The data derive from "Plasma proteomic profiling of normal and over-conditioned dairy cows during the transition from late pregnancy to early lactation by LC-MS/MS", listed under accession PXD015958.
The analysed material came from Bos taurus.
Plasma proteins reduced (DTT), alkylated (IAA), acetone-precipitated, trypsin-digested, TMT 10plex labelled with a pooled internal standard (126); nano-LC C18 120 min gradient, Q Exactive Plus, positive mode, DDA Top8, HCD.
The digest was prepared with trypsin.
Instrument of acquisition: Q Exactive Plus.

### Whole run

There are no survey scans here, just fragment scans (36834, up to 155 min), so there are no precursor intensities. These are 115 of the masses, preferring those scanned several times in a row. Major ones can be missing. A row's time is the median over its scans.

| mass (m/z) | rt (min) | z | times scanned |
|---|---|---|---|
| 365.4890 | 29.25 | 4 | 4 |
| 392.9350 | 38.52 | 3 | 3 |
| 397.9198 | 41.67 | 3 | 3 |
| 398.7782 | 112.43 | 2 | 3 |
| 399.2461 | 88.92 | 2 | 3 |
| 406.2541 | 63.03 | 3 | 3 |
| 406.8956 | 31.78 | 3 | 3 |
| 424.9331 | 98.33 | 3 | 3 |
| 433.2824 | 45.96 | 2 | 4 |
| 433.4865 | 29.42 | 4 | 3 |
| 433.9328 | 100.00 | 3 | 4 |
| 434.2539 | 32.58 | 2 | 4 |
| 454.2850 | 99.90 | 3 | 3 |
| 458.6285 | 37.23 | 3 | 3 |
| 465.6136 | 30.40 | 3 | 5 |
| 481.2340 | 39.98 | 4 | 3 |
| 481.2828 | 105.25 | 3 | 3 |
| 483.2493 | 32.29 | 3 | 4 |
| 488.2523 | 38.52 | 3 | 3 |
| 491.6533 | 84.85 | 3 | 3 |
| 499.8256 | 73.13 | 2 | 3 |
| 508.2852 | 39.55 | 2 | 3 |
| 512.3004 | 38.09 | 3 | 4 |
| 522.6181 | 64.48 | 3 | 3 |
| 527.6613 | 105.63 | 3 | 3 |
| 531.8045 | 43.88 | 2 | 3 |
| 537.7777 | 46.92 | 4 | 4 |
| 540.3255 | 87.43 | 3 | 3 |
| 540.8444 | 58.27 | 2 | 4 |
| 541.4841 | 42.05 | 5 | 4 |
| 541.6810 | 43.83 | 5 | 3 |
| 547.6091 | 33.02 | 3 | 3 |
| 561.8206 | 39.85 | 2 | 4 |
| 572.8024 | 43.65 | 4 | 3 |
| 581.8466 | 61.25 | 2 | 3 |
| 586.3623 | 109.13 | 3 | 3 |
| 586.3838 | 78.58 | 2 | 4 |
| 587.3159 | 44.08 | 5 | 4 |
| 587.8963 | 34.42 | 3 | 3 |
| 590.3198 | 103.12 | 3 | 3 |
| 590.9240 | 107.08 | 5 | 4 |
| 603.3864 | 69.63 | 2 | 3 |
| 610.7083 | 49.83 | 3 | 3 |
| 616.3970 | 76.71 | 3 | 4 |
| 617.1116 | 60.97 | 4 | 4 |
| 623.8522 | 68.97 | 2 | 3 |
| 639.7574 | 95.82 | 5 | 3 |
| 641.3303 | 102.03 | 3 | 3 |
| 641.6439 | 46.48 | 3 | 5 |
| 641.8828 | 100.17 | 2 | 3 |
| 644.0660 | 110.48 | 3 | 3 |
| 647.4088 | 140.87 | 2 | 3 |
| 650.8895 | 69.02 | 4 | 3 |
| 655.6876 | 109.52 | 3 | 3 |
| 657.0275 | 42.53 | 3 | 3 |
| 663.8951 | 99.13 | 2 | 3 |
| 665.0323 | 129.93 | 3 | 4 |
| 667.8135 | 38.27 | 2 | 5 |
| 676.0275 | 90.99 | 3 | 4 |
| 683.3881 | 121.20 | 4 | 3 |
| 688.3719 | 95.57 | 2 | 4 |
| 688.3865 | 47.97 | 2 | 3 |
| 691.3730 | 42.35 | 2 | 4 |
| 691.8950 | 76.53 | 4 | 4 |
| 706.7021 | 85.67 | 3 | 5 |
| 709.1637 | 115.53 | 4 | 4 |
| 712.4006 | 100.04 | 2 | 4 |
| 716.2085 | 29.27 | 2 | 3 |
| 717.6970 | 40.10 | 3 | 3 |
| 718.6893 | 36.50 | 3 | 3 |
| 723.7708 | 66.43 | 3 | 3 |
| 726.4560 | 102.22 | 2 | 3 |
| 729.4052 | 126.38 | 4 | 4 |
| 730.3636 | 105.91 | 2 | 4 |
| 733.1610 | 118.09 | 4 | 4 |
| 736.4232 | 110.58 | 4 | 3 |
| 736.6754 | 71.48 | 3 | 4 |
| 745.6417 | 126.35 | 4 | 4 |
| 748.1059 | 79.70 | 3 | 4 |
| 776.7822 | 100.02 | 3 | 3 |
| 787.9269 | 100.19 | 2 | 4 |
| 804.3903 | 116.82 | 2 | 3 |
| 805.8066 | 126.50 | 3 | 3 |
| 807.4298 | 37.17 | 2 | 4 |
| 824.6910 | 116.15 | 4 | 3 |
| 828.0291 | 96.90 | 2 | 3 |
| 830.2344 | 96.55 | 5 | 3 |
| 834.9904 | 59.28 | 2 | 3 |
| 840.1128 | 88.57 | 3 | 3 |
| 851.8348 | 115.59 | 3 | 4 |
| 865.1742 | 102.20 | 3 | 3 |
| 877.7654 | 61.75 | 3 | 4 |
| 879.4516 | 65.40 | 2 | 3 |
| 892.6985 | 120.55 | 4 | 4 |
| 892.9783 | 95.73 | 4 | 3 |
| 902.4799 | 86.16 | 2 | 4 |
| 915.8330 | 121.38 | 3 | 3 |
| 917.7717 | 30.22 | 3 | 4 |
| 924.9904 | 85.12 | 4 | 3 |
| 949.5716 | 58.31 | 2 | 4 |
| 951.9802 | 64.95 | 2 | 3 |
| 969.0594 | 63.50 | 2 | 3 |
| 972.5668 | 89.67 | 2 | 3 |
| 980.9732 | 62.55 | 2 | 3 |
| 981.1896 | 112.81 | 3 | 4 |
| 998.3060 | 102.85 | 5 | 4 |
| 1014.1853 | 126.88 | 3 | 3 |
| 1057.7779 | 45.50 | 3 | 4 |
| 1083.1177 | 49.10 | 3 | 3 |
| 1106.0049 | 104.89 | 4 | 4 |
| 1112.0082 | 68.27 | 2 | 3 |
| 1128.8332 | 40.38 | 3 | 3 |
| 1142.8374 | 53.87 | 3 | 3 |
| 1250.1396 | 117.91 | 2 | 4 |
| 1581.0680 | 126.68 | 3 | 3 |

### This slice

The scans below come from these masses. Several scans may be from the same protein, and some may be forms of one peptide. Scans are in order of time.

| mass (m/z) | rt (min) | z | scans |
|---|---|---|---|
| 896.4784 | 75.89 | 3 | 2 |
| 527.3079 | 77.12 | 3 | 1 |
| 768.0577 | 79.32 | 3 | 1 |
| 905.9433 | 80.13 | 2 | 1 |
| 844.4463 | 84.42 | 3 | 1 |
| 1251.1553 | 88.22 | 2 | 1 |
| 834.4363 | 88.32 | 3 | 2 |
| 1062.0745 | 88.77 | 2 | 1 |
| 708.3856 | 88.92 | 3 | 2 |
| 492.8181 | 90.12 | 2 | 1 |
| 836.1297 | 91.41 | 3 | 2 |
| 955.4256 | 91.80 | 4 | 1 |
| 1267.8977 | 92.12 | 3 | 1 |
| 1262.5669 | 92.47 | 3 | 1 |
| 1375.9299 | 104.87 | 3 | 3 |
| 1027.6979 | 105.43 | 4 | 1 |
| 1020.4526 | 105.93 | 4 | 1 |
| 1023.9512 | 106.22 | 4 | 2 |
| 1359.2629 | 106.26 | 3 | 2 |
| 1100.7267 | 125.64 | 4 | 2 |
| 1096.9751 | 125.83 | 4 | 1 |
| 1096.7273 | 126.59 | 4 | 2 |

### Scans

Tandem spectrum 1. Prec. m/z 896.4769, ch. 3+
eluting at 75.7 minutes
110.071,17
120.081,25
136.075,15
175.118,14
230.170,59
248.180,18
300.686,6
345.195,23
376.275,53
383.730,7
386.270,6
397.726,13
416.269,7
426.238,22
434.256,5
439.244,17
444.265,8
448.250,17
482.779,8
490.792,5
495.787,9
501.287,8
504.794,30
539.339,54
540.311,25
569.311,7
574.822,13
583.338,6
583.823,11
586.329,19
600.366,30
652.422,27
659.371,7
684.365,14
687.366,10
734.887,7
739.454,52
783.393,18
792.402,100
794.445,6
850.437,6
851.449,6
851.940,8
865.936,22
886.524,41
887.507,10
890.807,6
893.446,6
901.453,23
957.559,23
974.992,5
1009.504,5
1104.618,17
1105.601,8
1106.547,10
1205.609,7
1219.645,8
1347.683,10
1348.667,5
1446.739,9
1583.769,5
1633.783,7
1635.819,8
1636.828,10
Peaks accounted for: 376.28: y1+ +K[TMT6plex]; 539.34: y2+ +Y; 652.42: y3+ +L; 739.45: y4+ +S; 886.52: y5+ +F; 957.56: y6+ +A; 1104.62: y7+ +F; 1219.65: y8+ +D; 386.27: b1+ +[TMT6plex]-R; 600.37: b3+ +VD; 300.69: b3++; 794.45: b5+ +GH; 397.73: b5++; 448.25: b6++ +T; 504.79: b7++ +L; 540.31: b8++ +A; 583.82: b9++ +S; 684.37: b11++ +SN; 734.89: b12++ +T; 792.40: b13++ +D; 865.94: b14++ +F; 901.45: b15++ +A; 974.99: b16++ +F; 583.34: b3-NH3+; 439.24: b6-H2O++; 495.79: b7-H2O++; 574.82: b9-H2O++; 783.39: b13-H2O++; 1009.50: b17-H2O++; 890.81: prec-NH3+++; 110.07: imm H; 120.08: imm F; 136.08: imm Y; 230.17: intact tag
Peptide: [TMT6plex]-RVDGHTLASSNTDFAFSLYK[TMT6plex] (0.99)
Protein: Serpin A3-1 (SERPINA3-1, Q9TTE1) (or a close relative)

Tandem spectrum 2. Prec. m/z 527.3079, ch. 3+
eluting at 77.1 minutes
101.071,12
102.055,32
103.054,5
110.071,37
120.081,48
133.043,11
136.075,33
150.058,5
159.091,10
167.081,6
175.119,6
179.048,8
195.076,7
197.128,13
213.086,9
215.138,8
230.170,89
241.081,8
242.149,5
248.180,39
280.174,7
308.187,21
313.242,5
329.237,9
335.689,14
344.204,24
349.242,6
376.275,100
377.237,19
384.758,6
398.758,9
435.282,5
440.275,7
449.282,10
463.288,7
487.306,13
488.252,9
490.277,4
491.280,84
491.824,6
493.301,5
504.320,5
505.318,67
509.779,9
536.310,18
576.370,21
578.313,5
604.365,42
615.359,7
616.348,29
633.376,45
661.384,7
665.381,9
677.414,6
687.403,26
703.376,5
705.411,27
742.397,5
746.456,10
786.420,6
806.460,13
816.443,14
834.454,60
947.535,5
Peaks accounted for: 376.28: y1+ +K[TMT6plex]; 505.32: y2+ +E; 633.38: y3+ +Q; 746.46: y4+ +I; 377.24: b1+ +[TMT6plex]-F; 491.28: b2+ +N; 604.37: b3+ +L; 705.41: b4+ +T; 834.45: b5+ +E; 947.54: b6+ +I; 487.31: y2-H2O+; 615.36: y3-H2O+; 616.35: y3-NH3+; 308.19: y3-H2O++; 536.31: y7-H2O++; 687.40: b4-H2O+; 816.44: b5-H2O+; 349.24: a1+; 463.29: a2+; 576.37: a3+; 677.41: a4+; 806.46: a5+; 197.13: int(LT-H2O); 215.14: int(LT); 242.15: int(IQ); 101.07: imm Q; 102.06: imm E; 120.08: imm F; 230.17: intact tag
Peptide: [TMT6plex]-FNLTEIQEK[TMT6plex] (0.99)
Protein: Serpin A3-1 (SERPINA3-1, Q9TTE1) (or a close relative)

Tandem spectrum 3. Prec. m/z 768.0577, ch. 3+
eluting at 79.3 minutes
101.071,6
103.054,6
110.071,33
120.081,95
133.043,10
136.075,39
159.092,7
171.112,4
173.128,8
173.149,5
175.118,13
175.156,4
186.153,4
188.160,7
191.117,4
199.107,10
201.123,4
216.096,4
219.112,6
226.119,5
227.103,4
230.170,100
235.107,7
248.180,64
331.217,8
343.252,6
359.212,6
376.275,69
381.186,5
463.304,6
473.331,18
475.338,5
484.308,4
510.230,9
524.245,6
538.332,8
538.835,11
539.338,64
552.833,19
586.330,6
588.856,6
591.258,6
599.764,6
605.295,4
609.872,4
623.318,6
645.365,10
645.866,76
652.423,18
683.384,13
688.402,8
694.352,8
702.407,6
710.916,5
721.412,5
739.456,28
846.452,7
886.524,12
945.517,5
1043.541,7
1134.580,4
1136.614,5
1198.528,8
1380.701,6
Against scan 1, this peptide measures about 385.26 Da lighter. Recurring here: scan 1's y1+, y2+, y3+, y4+ and y5+. Shifted by that mass, divided by the ion's charge: that scan's b13++ to 599.76 (b12++ here).
Peaks accounted for: 376.28: y1+ +K[TMT6plex]; 539.34: y2+ +Y; 652.42: y3+ +L; 739.46: y4+ +S; 886.52: y5+ +F; 510.23: b5+; 623.32: b6+ +L; 694.35: b7+ +A; 1198.53: b12+; 599.76: b12++; 591.26: b12-NH3++; 173.13: int(SL-CO); 191.12: int(FA-CO); 201.12: int(SL); 216.10: int(NT); 219.11: int(FA); 235.11: int(FS); 110.07: imm H; 120.08: imm F; 136.08: imm Y; 230.17: intact tag
Peptide: VDGHTLASSNTDFAFSLYK[TMT6plex] (0.99)
Protein: Serpin A3-1 (SERPINA3-1, Q9TTE1) (or a close relative)

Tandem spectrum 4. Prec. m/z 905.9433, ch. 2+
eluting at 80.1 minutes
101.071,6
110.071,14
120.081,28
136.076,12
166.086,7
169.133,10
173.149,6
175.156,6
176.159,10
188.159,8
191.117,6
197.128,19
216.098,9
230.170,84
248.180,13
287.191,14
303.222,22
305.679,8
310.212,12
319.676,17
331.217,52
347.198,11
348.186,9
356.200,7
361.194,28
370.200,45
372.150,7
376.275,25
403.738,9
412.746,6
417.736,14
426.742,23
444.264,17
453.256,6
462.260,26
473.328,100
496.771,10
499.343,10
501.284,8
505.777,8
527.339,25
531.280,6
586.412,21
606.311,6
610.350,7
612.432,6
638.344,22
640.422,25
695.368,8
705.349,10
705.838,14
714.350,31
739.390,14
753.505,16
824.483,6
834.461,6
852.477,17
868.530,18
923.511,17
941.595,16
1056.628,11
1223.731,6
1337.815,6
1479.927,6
Peaks accounted for: 166.09: y1+ +F; 444.26: b2+ +[TMT6plex]-VD; 501.28: b3+ +G; 638.34: b4+ +H; 739.39: b5+ +T; 852.48: b6+ +L; 923.51: b7+ +A; 462.26: b7++; 505.78: b8++ +S; 606.31: b10++ +SN; 714.35: b12++ +TD; 834.46: b6-H2O+; 453.26: b7-H2O++; 496.77: b8-H2O++; 705.35: b12-H2O++; 705.84: b12-NH3++; 610.35: a4+; 824.48: a6+; 110.07: imm H; 120.08: imm F; 230.17: intact tag
Peptide: [TMT6plex]-VDGHTLASSNTDFAF (0.99)
Protein: Serpin A3-1 (SERPINA3-1, Q9TTE1) (or a close relative)

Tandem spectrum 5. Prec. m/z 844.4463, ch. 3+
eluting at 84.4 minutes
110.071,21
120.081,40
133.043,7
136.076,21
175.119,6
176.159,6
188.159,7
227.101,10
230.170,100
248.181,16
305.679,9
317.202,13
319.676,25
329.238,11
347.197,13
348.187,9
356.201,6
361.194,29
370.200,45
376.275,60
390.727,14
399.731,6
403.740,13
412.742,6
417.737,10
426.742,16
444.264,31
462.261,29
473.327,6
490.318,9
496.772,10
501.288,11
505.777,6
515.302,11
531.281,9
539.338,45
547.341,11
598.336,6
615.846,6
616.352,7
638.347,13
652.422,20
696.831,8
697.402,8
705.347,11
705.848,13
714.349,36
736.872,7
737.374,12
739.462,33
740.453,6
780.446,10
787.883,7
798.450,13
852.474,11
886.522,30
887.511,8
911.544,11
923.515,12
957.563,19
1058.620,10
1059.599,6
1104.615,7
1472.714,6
Against scan 3, this peptide measures about 229.17 Da heavier. Recurring here: that scan's y1+, y2+, y3+, y4+ and y5+. Moved by the same mass, divided by the ion's charge: that scan's b6+ to 852.47, b7+ to 923.52, b12++ to 714.35.
Peaks accounted for: 376.28: y1+ +K[TMT6plex]; 539.34: y2+ +Y; 652.42: y3+ +L; 739.46: y4+ +S; 886.52: y5+ +F; 957.56: y6+ +A; 329.24: b1+ +[TMT6plex]-V; 444.26: b2+ +D; 501.29: b3+ +G; 638.35: b4+ +H; 319.68: b4++; 370.20: b5++ +T; 852.47: b6+ +L; 426.74: b6++; 923.52: b7+ +A; 462.26: b7++; 505.78: b8++ +S; 714.35: b12++; 787.88: b13++ +F; 361.19: b5-H2O++; 417.74: b6-H2O++; 496.77: b8-H2O++; 705.35: b12-H2O++; 110.07: imm H; 120.08: imm F; 136.08: imm Y; 230.17: intact tag; 705.85: b12-H2O++ 13C
Peptide: [TMT6plex]-VDGHTLASSNTDFAFSLYK[TMT6plex] (0.99)
Protein: Serpin A3-1 (SERPINA3-1, Q9TTE1) (or a close relative)

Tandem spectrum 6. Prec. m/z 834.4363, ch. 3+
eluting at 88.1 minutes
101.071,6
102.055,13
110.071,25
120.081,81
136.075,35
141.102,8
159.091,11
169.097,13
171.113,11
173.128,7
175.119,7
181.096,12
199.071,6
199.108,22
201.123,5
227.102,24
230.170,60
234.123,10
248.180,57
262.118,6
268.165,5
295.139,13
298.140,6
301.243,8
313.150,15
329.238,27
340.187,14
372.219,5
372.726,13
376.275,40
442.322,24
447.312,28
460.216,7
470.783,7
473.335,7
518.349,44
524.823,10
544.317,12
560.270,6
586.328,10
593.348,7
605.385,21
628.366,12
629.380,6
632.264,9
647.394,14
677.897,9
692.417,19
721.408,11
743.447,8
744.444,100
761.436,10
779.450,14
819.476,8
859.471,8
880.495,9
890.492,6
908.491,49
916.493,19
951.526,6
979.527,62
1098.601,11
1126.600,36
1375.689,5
Peaks accounted for: 376.28: y1+ +K[TMT6plex]; 447.31: y2+ +A; 518.35: y3+ +A; 647.39: y4+ +E; 744.44: y5+ +P; 372.73: y5++; 859.47: y6+ +D; 916.49: y7+ +G; 329.24: b1+ +[TMT6plex]-V; 442.32: b2+ +L; 605.39: b3+ +Y; 692.42: b4+ +S; 779.45: b5+ +S; 908.49: b6+ +E; 979.53: b7+ +A; 1126.60: b8+ +F; 629.38: y4-H2O+; 761.44: b5-H2O+; 301.24: a1+; 880.50: a6+; 1098.60: a8+; 171.11: int(PT-CO); 181.10: int(PT-H2O); 199.11: int(PT); 227.10: int(PE); 234.12: int(NF-CO); 262.12: int(NF); 295.14: int(PTN-H2O); 298.14: int(PEA); 313.15: int(PTN); 460.22: int(FPTN); 632.26: int(PTNFGD); 102.06: imm E; 120.08: imm F; 136.08: imm Y; 230.17: intact tag
Peptide: [TMT6plex]-VLYSSEAFPTNFGDPEAAK[TMT6plex] (0.99)
Protein: a variant or close relative of Serpin A3-1 (SERPINA3-1, Q9TTE1)

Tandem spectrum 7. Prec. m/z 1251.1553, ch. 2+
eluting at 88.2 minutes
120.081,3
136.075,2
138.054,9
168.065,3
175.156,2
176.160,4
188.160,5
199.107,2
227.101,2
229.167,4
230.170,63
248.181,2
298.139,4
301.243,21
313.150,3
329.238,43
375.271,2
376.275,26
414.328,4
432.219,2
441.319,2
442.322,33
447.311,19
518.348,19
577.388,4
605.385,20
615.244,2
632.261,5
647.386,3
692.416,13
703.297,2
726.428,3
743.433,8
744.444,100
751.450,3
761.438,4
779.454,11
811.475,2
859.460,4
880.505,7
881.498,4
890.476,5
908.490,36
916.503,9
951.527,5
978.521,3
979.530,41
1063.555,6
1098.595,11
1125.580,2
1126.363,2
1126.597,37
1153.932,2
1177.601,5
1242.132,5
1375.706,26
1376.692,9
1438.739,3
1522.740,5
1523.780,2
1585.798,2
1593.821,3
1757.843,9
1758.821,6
Same neutral mass as scan 6, at another charge and at about the same time. The peaks in common include scan 6's b7+, b8+, y1+, y2+, y3+, y4+, y5+ and y6+.
Peaks accounted for: 376.28: y1+ +K[TMT6plex]; 447.31: y2+ +A; 518.35: y3+ +A; 647.39: y4+ +E; 744.44: y5+ +P; 859.46: y6+ +D; 1063.56: y8+ +FG; 1177.60: y9+ +N; 1375.71: y11+ +PT; 1593.82: y13+ +AF; 329.24: b1+ +[TMT6plex]-V; 442.32: b2+ +L; 605.39: b3+ +Y; 692.42: b4+ +S; 779.45: b5+ +S; 908.49: b6+ +E; 979.53: b7+ +A; 1126.60: b8+ +F; 1438.74: b11+ +PTN; 1585.80: b12+ +F; 1757.84: b14+ +GD; 726.43: y5-H2O+; 761.44: b5-H2O+; 890.48: b6-H2O+; 301.24: a1+; 414.33: a2+; 577.39: a3+; 751.45: a5+; 951.53: a7+; 1098.60: a8+; 1242.13: prec-H2O++; 199.11: int(PT); 227.10: int(PE); 298.14: int(PEA); 313.15: int(PTN); 632.26: int(PTNFGD); 120.08: imm F; 136.08: imm Y; 230.17: intact tag
Peptide: [TMT6plex]-VLYSSEAFPTNFGDPEAAK[TMT6plex] (0.99)
Protein: a variant or close relative of Serpin A3-1 (SERPINA3-1, Q9TTE1)

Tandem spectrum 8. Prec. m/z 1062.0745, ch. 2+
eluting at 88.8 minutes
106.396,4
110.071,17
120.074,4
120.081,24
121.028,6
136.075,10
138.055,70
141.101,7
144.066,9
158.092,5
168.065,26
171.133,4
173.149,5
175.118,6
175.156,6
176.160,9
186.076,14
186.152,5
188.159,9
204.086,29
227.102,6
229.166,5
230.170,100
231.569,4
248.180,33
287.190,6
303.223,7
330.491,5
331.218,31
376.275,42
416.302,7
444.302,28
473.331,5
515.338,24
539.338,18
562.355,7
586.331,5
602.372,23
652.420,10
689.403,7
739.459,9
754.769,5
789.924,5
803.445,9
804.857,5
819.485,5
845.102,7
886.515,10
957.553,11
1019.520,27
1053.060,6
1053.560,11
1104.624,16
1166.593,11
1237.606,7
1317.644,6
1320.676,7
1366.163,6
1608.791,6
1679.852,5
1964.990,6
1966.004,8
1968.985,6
Against scan 3, the neutral mass is about 179.02 Da lighter. Recurring here: that scan's y1+, y2+, y3+, y4+ and y5+. Shifted by that mass: that scan's b5+ to 331.22 (b1+ here), b6+ to 444.30 (b2+ here), b7+ to 515.34 (b3+ here), b12+ to 1019.52 (b8+ here).
Peaks accounted for: 376.28: y1+ +K[TMT6plex]; 539.34: y2+ +Y; 652.42: y3+ +L; 739.46: y4+ +S; 886.52: y5+ +F; 957.55: y6+ +A; 1104.62: y7+ +F; 1608.79: y12+; 1679.85: y13+ +A; 331.22: b1+ +[TMT6plex]-T; 444.30: b2+ +L; 515.34: b3+ +A; 602.37: b4+ +S; 689.40: b5+ +S; 803.45: b6+ +N; 1019.52: b8+ +TD; 1166.59: b9+ +F; 1237.61: b10+ +A; 303.22: a1+; 416.30: a2+; 1053.06: prec-H2O++; 1053.56: prec-NH3++; 120.08: imm F; 136.08: imm Y; 230.17: intact tag
Peptide: [TMT6plex]-TLASSNTDFAFSLYK[TMT6plex] (0.99)
Protein: Serpin A3-1 (SERPINA3-1, Q9TTE1) (or a close relative)

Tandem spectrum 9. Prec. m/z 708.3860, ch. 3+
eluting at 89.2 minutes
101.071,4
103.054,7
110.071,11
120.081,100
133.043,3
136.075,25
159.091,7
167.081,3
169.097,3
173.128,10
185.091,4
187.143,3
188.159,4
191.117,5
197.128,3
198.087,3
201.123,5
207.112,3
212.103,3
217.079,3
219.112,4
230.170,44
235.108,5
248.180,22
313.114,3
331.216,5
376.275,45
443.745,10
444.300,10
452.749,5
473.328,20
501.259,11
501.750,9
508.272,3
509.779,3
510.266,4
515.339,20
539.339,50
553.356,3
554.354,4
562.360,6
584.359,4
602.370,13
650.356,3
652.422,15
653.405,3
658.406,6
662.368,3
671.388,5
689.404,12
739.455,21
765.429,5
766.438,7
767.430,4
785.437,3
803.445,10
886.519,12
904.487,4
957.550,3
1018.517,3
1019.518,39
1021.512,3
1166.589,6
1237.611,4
The same neutral mass as scan 8, at another charge and at about the same time. Recurring here: that scan's b9+, b10+, y1+, y2+, y3+, y4+, y5+ and y6+.
Peaks accounted for: 376.28: y1+ +K[TMT6plex]; 539.34: y2+ +Y; 652.42: y3+ +L; 739.46: y4+ +S; 886.52: y5+ +F; 957.55: y6+ +A; 331.22: b1+ +[TMT6plex]-T; 444.30: b2+ +L; 515.34: b3+ +A; 602.37: b4+ +S; 689.40: b5+ +S; 803.45: b6+ +N; 904.49: b7+ +T; 1019.52: b8+ +D; 1166.59: b9+ +F; 1237.61: b10+ +A; 584.36: b4-H2O+; 671.39: b5-H2O+; 785.44: b6-H2O+; 173.13: int(SL-CO); 191.12: int(FA-CO); 201.12: int(SL); 207.11: int(FS-CO); 219.11: int(FA); 235.11: int(FS); 120.08: imm F; 136.08: imm Y; 230.17: intact tag
Peptide: [TMT6plex]-TLASSNTDFAFSLYK[TMT6plex] (0.99)
Protein: Serpin A3-1 (SERPINA3-1, Q9TTE1) (or a close relative)

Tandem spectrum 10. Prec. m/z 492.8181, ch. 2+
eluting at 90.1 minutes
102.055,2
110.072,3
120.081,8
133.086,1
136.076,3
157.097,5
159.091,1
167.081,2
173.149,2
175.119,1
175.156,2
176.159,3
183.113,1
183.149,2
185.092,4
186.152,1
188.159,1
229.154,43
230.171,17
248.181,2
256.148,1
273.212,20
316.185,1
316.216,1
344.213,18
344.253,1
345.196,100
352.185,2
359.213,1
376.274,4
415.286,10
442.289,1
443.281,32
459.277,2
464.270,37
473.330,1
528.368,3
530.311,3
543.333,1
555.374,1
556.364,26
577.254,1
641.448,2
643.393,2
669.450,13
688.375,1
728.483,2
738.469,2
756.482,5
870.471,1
Peaks accounted for: 229.15: y2+ +PL; 316.19: y3+ +S; 344.21: b1+ +[TMT6plex]-N; 443.28: b2+ +V; 556.36: b3+ +I; 669.45: b4+ +L; 756.48: b5+ +S; 738.47: b5-H2O+; 316.22: a1+; 415.29: a2+; 528.37: a3+; 641.45: a4+; 728.48: a5+; 230.17: intact tag
Peptide: [TMT6plex]-NVILSPL (0.45); or [TMT6plex]-NVLLSPL (0.45)
I/L variants: identical fragment masses.
Protein: Serpin A3-1 (SERPINA3-1, Q9TTE1) (or a close relative)

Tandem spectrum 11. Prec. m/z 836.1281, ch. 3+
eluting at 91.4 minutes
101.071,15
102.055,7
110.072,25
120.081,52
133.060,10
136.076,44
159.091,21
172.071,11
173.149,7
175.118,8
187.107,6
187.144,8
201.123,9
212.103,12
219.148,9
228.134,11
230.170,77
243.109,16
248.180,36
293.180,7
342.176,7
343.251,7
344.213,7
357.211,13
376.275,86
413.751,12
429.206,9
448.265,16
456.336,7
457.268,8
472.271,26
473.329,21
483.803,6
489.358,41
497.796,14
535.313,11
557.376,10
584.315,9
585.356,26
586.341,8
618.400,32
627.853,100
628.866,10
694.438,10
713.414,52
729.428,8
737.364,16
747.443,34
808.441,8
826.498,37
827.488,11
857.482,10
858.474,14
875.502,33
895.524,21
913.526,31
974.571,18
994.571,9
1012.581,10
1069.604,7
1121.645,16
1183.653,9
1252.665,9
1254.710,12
Peaks accounted for: 376.28: y1+ +K[TMT6plex]; 489.36: y2+ +L; 618.40: y3+ +E; 747.44: y4+ +E; 875.50: y5+ +Q; 974.57: y6+ +V; 1121.65: y7+ +F; 1252.67: y8+ +M; 344.21: b1+ +[TMT6plex]-N; 472.27: b2+ +Q; 585.36: b3+ +L; 713.41: b4+ +Q; 826.50: b5+ +L; 913.53: b6+ +S; 1069.60: b8+ +VG; 1183.65: b9+ +N; 1254.71: b10+ +A; 729.43: y4-H2O+; 857.48: y5-H2O+; 858.47: y5-NH3+; 895.52: b6-H2O+; 172.07: int(GN); 187.11: int(SV); 201.12: int(LS); 228.13: int(VQ); 243.11: int(GNA); 342.18: int(VGNA); 357.21: int(LSVG); 101.07: imm Q; 102.06: imm E; 120.08: imm F; 230.17: intact tag
Peptide: [TMT6plex]-NQLQLSVGNAMFVQEELK[TMT6plex] (0.99)
Protein: Serpin A3-1 (SERPINA3-1, Q9TTE1) (or a close relative)

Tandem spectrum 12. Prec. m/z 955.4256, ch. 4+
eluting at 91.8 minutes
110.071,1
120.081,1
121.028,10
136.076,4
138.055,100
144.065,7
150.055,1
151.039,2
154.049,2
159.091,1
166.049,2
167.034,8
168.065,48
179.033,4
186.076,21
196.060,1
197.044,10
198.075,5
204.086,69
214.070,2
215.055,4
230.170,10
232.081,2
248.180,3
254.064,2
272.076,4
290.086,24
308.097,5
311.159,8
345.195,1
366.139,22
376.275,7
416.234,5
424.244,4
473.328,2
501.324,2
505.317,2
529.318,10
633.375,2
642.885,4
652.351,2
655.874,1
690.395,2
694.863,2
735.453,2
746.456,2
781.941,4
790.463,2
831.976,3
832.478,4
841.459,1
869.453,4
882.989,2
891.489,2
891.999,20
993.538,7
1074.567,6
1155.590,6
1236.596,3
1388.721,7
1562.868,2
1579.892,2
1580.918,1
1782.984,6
Peaks accounted for: 376.28: y1+ +K[TMT6plex]; 505.32: y2+ +E; 633.38: y3+ +Q; 746.46: y4+ +I; 138.06: ox HexNAc fragment; 144.07: ox HexNAc fragment; 168.07: ox HexNAc-2H2O; 186.08: ox HexNAc-H2O; 204.09: ox HexNAc; 290.09: ox NeuGc-H2O; 308.10: ox NeuGc; 366.14: ox HexHexNAc; 790.46: Y0++; 892.00: Y1++; 993.54: Y2++; 1074.57: Y3++; 1155.59: Y4++; 1236.60: Y5++; 1579.89: Y0+; 1782.98: Y1+; 120.08: imm F; 230.17: intact tag
Peptide: [TMT6plex]-FN[Glycan:HexNAc4Hex5NeuGc2]LTEIQEK[TMT6plex] with an M+2 precursor (0.90)
Protein: Serpin A3-1 (SERPINA3-1, Q9TTE1) (or a close relative)

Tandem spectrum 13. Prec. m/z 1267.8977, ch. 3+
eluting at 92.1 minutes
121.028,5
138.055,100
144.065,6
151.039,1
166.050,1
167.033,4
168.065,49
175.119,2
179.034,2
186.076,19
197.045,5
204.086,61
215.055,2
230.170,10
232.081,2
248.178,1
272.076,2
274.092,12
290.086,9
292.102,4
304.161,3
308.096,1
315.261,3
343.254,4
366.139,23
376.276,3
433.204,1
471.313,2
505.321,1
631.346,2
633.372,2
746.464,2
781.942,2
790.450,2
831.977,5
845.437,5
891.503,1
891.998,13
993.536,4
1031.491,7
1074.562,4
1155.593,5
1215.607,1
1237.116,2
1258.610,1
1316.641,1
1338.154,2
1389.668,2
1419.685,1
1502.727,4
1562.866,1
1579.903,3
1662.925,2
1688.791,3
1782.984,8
Peaks accounted for: 376.28: y1+ +K[TMT6plex]; 505.32: y2+ +E; 633.37: y3+ +Q; 746.46: y4+ +I; 138.06: ox HexNAc fragment; 144.07: ox HexNAc fragment; 168.07: ox HexNAc-2H2O; 186.08: ox HexNAc-H2O; 204.09: ox HexNAc; 274.09: ox NeuAc-H2O; 290.09: ox NeuGc-H2O; 292.10: ox NeuAc; 308.10: ox NeuGc; 366.14: ox HexHexNAc; 790.45: Y0++; 892.00: Y1++; 993.54: Y2++; 1074.56: Y3++; 1155.59: Y4++; 1579.90: Y0+; 1782.98: Y1+; 230.17: intact tag
Peptide: [TMT6plex]-FN[Glycan:HexNAc4Hex5NeuAc1NeuGc1]LTEIQEK[TMT6plex] with an M+1 precursor (0.90)
Protein: Serpin A3-1 (SERPINA3-1, Q9TTE1) (or a close relative)

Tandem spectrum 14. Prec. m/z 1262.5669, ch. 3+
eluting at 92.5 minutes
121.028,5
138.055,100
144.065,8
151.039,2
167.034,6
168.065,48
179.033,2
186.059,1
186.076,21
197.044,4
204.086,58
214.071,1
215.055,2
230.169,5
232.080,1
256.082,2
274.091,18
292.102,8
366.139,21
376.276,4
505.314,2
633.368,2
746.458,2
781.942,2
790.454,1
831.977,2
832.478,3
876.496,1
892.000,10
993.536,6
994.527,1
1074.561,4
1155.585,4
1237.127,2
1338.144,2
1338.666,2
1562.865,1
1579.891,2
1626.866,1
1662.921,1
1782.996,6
Peaks accounted for: 376.28: y1+ +K[TMT6plex]; 505.31: y2+ +E; 633.37: y3+ +Q; 746.46: y4+ +I; 138.06: ox HexNAc fragment; 144.07: ox HexNAc fragment; 168.07: ox HexNAc-2H2O; 186.08: ox HexNAc-H2O; 204.09: ox HexNAc; 274.09: ox NeuAc-H2O; 292.10: ox NeuAc; 366.14: ox HexHexNAc; 790.45: Y0++; 892.00: Y1++; 993.54: Y2++; 1074.56: Y3++; 1155.59: Y4++; 1579.89: Y0+; 1783.00: Y1+; 230.17: intact tag
Peptide: [TMT6plex]-FN[Glycan:HexNAc4Hex5NeuAc2]LTEIQEK[TMT6plex] with an M+1 precursor (0.90)
Protein: Serpin A3-1 (SERPINA3-1, Q9TTE1) (or a close relative)

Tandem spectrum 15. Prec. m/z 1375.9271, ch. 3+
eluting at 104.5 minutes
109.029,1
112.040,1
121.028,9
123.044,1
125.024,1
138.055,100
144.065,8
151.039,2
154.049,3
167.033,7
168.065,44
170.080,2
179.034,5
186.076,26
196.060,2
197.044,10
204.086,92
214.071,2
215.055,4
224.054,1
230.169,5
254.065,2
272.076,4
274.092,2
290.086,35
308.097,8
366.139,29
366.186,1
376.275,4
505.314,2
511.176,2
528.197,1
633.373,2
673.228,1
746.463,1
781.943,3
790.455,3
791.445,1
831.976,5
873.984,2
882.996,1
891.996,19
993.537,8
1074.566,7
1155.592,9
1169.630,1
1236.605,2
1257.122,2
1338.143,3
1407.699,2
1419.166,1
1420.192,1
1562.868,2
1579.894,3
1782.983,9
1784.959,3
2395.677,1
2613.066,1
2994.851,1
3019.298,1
Peaks accounted for: 376.28: y1+ +K[TMT6plex]; 505.31: y2+ +E; 633.37: y3+ +Q; 746.46: y4+ +I; 138.06: ox HexNAc fragment; 144.07: ox HexNAc fragment; 168.07: ox HexNAc-2H2O; 186.08: ox HexNAc-H2O; 204.09: ox HexNAc; 290.09: ox NeuGc-H2O; 308.10: ox NeuGc; 366.14: ox HexHexNAc; 528.20: ox Hex2HexNAc; 790.46: Y0++; 892.00: Y1++; 993.54: Y2++; 1074.57: Y3++; 1155.59: Y4++; 1236.61: Y5++; 1579.89: Y0+; 1782.98: Y1+; 230.17: intact tag
Peptide: [TMT6plex]-FN[Glycan:HexNAc4Hex5NeuGc3]LTEIQEK[TMT6plex] with an M+2 precursor (0.90)
Protein: Serpin A3-1 (SERPINA3-1, Q9TTE1) (or a close relative)

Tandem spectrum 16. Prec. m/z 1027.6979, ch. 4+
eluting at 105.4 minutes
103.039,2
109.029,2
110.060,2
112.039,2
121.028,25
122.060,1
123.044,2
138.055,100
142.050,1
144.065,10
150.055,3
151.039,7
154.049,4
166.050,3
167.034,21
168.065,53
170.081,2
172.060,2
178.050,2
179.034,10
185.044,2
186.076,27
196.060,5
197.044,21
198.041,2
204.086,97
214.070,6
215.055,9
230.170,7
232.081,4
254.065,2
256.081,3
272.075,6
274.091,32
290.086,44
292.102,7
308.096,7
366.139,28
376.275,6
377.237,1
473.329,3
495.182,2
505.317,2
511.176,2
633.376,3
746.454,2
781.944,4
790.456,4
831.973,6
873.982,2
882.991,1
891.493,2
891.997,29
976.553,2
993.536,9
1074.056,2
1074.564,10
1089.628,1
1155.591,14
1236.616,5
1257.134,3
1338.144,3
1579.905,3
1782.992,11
Peaks accounted for: 376.28: y1+ +K[TMT6plex]; 505.32: y2+ +E; 633.38: y3+ +Q; 746.45: y4+ +I; 976.55: y6+ +TE; 1089.63: y7+ +L; 377.24: b1+ +[TMT6plex]-F; 138.06: ox HexNAc fragment; 144.07: ox HexNAc fragment; 168.07: ox HexNAc-2H2O; 186.08: ox HexNAc-H2O; 204.09: ox HexNAc; 274.09: ox NeuAc-H2O; 290.09: ox NeuGc-H2O; 292.10: ox NeuAc; 308.10: ox NeuGc; 366.14: ox HexHexNAc; 790.46: Y0++; 892.00: Y1++; 993.54: Y2++; 1074.56: Y3++; 1155.59: Y4++; 1236.62: Y5++; 1579.91: Y0+; 1782.99: Y1+; 230.17: intact tag
Peptide: [TMT6plex]-FN[Glycan:HexNAc4Hex5NeuAc1NeuGc2]LTEIQEK[TMT6plex] (0.90)
Protein: Serpin A3-1 (SERPINA3-1, Q9TTE1) (or a close relative)

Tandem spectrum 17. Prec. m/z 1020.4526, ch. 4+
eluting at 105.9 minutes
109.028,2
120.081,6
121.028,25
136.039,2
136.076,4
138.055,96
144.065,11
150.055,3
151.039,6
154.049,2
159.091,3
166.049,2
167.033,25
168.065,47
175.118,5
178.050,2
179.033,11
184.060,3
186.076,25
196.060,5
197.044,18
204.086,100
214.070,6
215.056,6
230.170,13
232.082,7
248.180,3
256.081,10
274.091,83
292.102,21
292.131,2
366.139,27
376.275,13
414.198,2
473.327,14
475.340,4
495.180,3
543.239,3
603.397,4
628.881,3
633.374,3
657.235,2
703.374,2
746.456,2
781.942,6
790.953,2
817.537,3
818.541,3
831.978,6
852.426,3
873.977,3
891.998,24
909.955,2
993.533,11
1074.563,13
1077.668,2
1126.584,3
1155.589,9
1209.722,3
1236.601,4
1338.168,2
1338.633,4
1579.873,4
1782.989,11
Peaks accounted for: 376.28: y1+ +K[TMT6plex]; 633.37: y3+ +QE; 746.46: y4+ +I; 138.06: ox HexNAc fragment; 144.07: ox HexNAc fragment; 168.07: ox HexNAc-2H2O; 186.08: ox HexNAc-H2O; 204.09: ox HexNAc; 366.14: ox HexHexNAc; 892.00: Y1++; 993.53: Y2++; 1074.56: Y3++; 1155.59: Y4++; 1236.60: Y5++; 1782.99: Y1+; 120.08: imm F; 230.17: intact tag
Peptide: [TMT6plex]-FNLTEIQEK[TMT6plex] plus an N-glycan near 2499 Da; its composition is open (0.90)
Protein: Serpin A3-1 (SERPINA3-1, Q9TTE1) (or a close relative)

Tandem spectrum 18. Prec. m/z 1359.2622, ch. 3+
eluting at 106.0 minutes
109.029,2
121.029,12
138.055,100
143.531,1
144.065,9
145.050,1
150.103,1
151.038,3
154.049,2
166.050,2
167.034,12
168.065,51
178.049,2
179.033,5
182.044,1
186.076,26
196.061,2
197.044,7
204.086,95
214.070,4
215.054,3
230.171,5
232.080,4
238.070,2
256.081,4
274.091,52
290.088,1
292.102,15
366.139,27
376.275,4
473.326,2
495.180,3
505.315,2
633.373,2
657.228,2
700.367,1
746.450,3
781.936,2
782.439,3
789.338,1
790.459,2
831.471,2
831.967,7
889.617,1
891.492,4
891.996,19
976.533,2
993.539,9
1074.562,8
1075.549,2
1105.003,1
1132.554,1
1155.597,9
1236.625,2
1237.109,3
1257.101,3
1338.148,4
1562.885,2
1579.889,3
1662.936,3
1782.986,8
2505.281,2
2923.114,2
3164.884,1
Peaks accounted for: 376.28: y1+ +K[TMT6plex]; 505.32: y2+ +E; 633.37: y3+ +Q; 746.45: y4+ +I; 976.53: y6+ +TE; 138.06: ox HexNAc fragment; 144.07: ox HexNAc fragment; 168.07: ox HexNAc-2H2O; 186.08: ox HexNAc-H2O; 204.09: ox HexNAc; 274.09: ox NeuAc-H2O; 292.10: ox NeuAc; 366.14: ox HexHexNAc; 657.23: ox HexHexNAcNeuAc; 790.46: Y0++; 892.00: Y1++; 993.54: Y2++; 1074.56: Y3++; 1155.60: Y4++; 1236.63: Y5++; 1579.89: Y0+; 1782.99: Y1+; 230.17: intact tag
Peptide: [TMT6plex]-FN[Glycan:HexNAc4Hex5NeuAc3]LTEIQEK[TMT6plex] (0.90)
Protein: Serpin A3-1 (SERPINA3-1, Q9TTE1) (or a close relative)

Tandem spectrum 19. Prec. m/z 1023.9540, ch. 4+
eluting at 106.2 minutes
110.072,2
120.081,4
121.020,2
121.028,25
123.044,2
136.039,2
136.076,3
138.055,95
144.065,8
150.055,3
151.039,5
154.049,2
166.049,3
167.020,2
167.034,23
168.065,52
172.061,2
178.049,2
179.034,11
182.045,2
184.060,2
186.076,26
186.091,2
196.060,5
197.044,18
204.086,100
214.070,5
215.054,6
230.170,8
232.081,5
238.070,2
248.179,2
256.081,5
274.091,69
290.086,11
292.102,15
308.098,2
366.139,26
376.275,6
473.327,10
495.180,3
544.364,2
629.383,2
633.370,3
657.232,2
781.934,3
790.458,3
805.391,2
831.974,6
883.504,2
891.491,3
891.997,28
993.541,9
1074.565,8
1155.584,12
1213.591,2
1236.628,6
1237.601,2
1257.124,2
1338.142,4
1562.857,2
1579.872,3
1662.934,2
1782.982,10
Peaks accounted for: 376.28: y1+ +K[TMT6plex]; 633.37: y3+ +QE; 138.06: ox HexNAc fragment; 144.07: ox HexNAc fragment; 168.07: ox HexNAc-2H2O; 186.08: ox HexNAc-H2O; 204.09: ox HexNAc; 274.09: ox NeuAc-H2O; 290.09: ox NeuGc-H2O; 292.10: ox NeuAc; 308.10: ox NeuGc; 366.14: ox HexHexNAc; 657.23: ox HexHexNAcNeuAc; 790.46: Y0++; 892.00: Y1++; 993.54: Y2++; 1074.57: Y3++; 1155.58: Y4++; 1236.63: Y5++; 1782.98: Y1+; 120.08: imm F; 230.17: intact tag
Peptide: [TMT6plex]-FN[Glycan:HexNAc4Hex5NeuAc2NeuGc1]LTEIQEK[TMT6plex] with an M+1 precursor (0.90)
Protein: Serpin A3-1 (SERPINA3-1, Q9TTE1) (or a close relative)

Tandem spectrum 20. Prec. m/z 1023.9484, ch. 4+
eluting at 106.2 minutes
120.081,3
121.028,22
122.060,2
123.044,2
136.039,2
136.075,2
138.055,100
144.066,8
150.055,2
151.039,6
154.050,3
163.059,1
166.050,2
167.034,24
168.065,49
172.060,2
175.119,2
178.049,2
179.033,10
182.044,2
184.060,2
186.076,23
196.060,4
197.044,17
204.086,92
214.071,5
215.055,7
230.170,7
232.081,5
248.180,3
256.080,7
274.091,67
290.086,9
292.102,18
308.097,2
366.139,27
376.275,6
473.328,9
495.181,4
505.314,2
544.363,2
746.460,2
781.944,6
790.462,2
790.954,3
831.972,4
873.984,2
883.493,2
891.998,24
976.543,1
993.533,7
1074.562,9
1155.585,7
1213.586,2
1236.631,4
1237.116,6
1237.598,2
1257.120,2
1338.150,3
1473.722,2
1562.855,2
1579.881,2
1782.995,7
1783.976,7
Peaks accounted for: 376.28: y1+ +K[TMT6plex]; 505.31: y2+ +E; 746.46: y4+ +IQ; 976.54: y6+ +TE; 138.06: ox HexNAc fragment; 144.07: ox HexNAc fragment; 168.07: ox HexNAc-2H2O; 186.08: ox HexNAc-H2O; 204.09: ox HexNAc; 274.09: ox NeuAc-H2O; 290.09: ox NeuGc-H2O; 292.10: ox NeuAc; 308.10: ox NeuGc; 366.14: ox HexHexNAc; 790.46: Y0++; 892.00: Y1++; 993.53: Y2++; 1074.56: Y3++; 1155.59: Y4++; 1236.63: Y5++; 1579.88: Y0+; 1783.00: Y1+; 120.08: imm F; 230.17: intact tag
Peptide: [TMT6plex]-FN[Glycan:HexNAc4Hex5NeuAc2NeuGc1]LTEIQEK[TMT6plex] with an M+1 precursor (0.90)
Protein: Serpin A3-1 (SERPINA3-1, Q9TTE1) (or a close relative)

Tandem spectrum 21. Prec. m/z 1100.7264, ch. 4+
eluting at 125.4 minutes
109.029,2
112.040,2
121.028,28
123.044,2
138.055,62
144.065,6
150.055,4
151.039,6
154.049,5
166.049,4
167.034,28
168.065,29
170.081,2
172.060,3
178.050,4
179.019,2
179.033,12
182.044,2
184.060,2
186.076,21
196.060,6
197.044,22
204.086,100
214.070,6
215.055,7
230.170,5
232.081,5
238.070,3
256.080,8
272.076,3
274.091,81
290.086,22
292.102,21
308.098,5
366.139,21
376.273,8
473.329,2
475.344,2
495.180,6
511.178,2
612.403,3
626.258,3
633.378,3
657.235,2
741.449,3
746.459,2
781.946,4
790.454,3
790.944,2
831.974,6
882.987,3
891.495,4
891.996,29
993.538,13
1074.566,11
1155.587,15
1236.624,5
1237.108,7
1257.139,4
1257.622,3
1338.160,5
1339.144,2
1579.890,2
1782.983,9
Peaks accounted for: 376.27: y1+ +K[TMT6plex]; 633.38: y3+ +QE; 746.46: y4+ +I; 138.06: ox HexNAc fragment; 144.07: ox HexNAc fragment; 168.07: ox HexNAc-2H2O; 186.08: ox HexNAc-H2O; 204.09: ox HexNAc; 274.09: ox NeuAc-H2O; 292.10: ox NeuAc; 366.14: ox HexHexNAc; 657.24: ox HexHexNAcNeuAc; 790.45: Y0++; 892.00: Y1++; 993.54: Y2++; 1074.57: Y3++; 1155.59: Y4++; 1236.62: Y5++; 1579.89: Y0+; 1782.98: Y1+; 230.17: intact tag
Peptide: [TMT6plex]-FNLTEIQEK[TMT6plex] plus an N-glycan near 2820 Da; its composition is open (0.90)
Protein: Serpin A3-1 (SERPINA3-1, Q9TTE1) (or a close relative)

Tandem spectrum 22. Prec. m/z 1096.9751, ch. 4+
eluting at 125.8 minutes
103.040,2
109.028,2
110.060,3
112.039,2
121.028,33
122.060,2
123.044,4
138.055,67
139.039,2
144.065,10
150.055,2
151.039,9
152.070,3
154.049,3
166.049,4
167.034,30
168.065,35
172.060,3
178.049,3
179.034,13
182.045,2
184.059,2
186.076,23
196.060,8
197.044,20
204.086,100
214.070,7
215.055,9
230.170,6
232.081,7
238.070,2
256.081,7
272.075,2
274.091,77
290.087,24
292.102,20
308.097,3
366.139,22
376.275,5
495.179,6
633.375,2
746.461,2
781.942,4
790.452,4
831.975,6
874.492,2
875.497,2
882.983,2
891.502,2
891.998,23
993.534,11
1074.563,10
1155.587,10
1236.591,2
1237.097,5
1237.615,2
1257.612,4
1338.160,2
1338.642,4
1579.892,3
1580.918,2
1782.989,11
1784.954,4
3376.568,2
Peaks accounted for: 376.28: y1+ +K[TMT6plex]; 633.38: y3+ +QE; 746.46: y4+ +I; 875.50: y5+ +E; 138.06: ox HexNAc fragment; 144.07: ox HexNAc fragment; 168.07: ox HexNAc-2H2O; 186.08: ox HexNAc-H2O; 204.09: ox HexNAc; 290.09: ox NeuGc-H2O; 308.10: ox NeuGc; 366.14: ox HexHexNAc; 790.45: Y0++; 892.00: Y1++; 993.53: Y2++; 1074.56: Y3++; 1155.59: Y4++; 1579.89: Y0+; 1782.99: Y1+; 230.17: intact tag
Peptide: [TMT6plex]-FNLTEIQEK[TMT6plex] carrying about 2805 Da of N-glycan of unsettled composition (0.90)
Protein: Serpin A3-1 (SERPINA3-1, Q9TTE1) (or a close relative)

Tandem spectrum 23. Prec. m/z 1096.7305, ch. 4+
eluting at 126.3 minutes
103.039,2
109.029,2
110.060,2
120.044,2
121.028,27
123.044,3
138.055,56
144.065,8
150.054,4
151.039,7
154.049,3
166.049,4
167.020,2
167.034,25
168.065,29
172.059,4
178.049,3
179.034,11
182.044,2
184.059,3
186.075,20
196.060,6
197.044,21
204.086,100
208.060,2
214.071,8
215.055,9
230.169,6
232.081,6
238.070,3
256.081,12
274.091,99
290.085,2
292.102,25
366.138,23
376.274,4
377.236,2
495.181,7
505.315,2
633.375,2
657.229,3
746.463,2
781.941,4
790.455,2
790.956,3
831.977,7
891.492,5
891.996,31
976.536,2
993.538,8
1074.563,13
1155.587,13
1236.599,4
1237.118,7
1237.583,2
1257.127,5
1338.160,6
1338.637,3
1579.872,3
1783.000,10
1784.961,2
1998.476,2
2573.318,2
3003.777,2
Peaks accounted for: 376.27: y1+ +K[TMT6plex]; 505.32: y2+ +E; 633.38: y3+ +Q; 746.46: y4+ +I; 976.54: y6+ +TE; 377.24: b1+ +[TMT6plex]-F; 138.06: ox HexNAc fragment; 144.07: ox HexNAc fragment; 168.07: ox HexNAc-2H2O; 186.08: ox HexNAc-H2O; 204.09: ox HexNAc; 274.09: ox NeuAc-H2O; 292.10: ox NeuAc; 366.14: ox HexHexNAc; 657.23: ox HexHexNAcNeuAc; 790.46: Y0++; 892.00: Y1++; 993.54: Y2++; 1074.56: Y3++; 1155.59: Y4++; 1236.60: Y5++; 1783.00: Y1+; 230.17: intact tag; 790.96: Y0++ 13C
Peptide: [TMT6plex]-FNLTEIQEK[TMT6plex] with an N-glycan of about 2804 Da, composition not settled (0.90)
Protein: Serpin A3-1 (SERPINA3-1, Q9TTE1) (or a close relative)

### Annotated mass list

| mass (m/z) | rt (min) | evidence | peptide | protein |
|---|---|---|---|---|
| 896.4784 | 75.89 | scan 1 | [TMT6plex]-RVDGHTLASSNTDFAFSLYK[TMT6plex] | SERPINA3-1 (or a close relative) |
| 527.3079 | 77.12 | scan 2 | [TMT6plex]-FNLTEIQEK[TMT6plex] | SERPINA3-1 (or a close relative) |
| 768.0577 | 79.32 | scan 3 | VDGHTLASSNTDFAFSLYK[TMT6plex] | SERPINA3-1 (or a close relative) |
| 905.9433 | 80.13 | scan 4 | [TMT6plex]-VDGHTLASSNTDFAF | SERPINA3-1 (or a close relative) |
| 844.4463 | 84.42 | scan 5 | [TMT6plex]-VDGHTLASSNTDFAFSLYK[TMT6plex] | SERPINA3-1 (or a close relative) |
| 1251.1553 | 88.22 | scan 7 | [TMT6plex]-VLYSSEAFPTNFGDPEAAK[TMT6plex] | a variant or close relative of SERPINA3-1 |
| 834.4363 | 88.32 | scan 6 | [TMT6plex]-VLYSSEAFPTNFGDPEAAK[TMT6plex] | a variant or close relative of SERPINA3-1 |
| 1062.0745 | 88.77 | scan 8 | [TMT6plex]-TLASSNTDFAFSLYK[TMT6plex] | SERPINA3-1 (or a close relative) |
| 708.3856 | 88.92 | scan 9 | [TMT6plex]-TLASSNTDFAFSLYK[TMT6plex] | SERPINA3-1 (or a close relative) |
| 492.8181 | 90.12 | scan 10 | [TMT6plex]-NVILSPL (I or L uncertain) | SERPINA3-1 (or a close relative) |
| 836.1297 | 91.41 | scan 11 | [TMT6plex]-NQLQLSVGNAMFVQEELK[TMT6plex] | SERPINA3-1 (or a close relative) |
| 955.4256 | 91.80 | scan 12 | [TMT6plex]-FN[Glycan:HexNAc4Hex5NeuGc2]LTEIQEK[TMT6plex] with an M+2 precursor | SERPINA3-1 (or a close relative) |
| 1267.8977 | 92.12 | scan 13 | [TMT6plex]-FN[Glycan:HexNAc4Hex5NeuAc1NeuGc1]LTEIQEK[TMT6plex] with an M+1 precursor | SERPINA3-1 (or a close relative) |
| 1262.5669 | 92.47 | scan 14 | [TMT6plex]-FN[Glycan:HexNAc4Hex5NeuAc2]LTEIQEK[TMT6plex] with an M+1 precursor | SERPINA3-1 (or a close relative) |
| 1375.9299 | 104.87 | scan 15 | [TMT6plex]-FN[Glycan:HexNAc4Hex5NeuGc3]LTEIQEK[TMT6plex] with an M+2 precursor | SERPINA3-1 (or a close relative) |
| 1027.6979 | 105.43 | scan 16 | [TMT6plex]-FN[Glycan:HexNAc4Hex5NeuAc1NeuGc2]LTEIQEK[TMT6plex] | SERPINA3-1 (or a close relative) |
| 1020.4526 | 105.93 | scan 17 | [TMT6plex]-FNLTEIQEK[TMT6plex] with an N-glycan of about 2499 Da, composition not settled | SERPINA3-1 (or a close relative) |
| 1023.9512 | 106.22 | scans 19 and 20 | [TMT6plex]-FN[Glycan:HexNAc4Hex5NeuAc2NeuGc1]LTEIQEK[TMT6plex] with an M+1 precursor | SERPINA3-1 (or a close relative) |
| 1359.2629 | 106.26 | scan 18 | [TMT6plex]-FN[Glycan:HexNAc4Hex5NeuAc3]LTEIQEK[TMT6plex] | SERPINA3-1 (or a close relative) |
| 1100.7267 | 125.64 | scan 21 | [TMT6plex]-FNLTEIQEK[TMT6plex] plus an N-glycan near 2820 Da; its composition is open | SERPINA3-1 (or a close relative) |
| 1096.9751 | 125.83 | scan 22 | [TMT6plex]-FNLTEIQEK[TMT6plex], glycosylated (about 2805 Da of glycan, composition uncertain) | SERPINA3-1 (or a close relative) |
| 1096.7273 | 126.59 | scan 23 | [TMT6plex]-FNLTEIQEK[TMT6plex], glycosylated (about 2804 Da of glycan, composition uncertain) | SERPINA3-1 (or a close relative) |

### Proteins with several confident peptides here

- Scans 1, 2, 3, 4, 5, 6, 7, 8, 9, 10, 11, 12, 13, 14, 15, 16, 17, 18, 19, 20, 21, 22 and 23: 8 peptides of Serpin A3-1 (SERPINA3-1, Q9TTE1) or of its close relatives.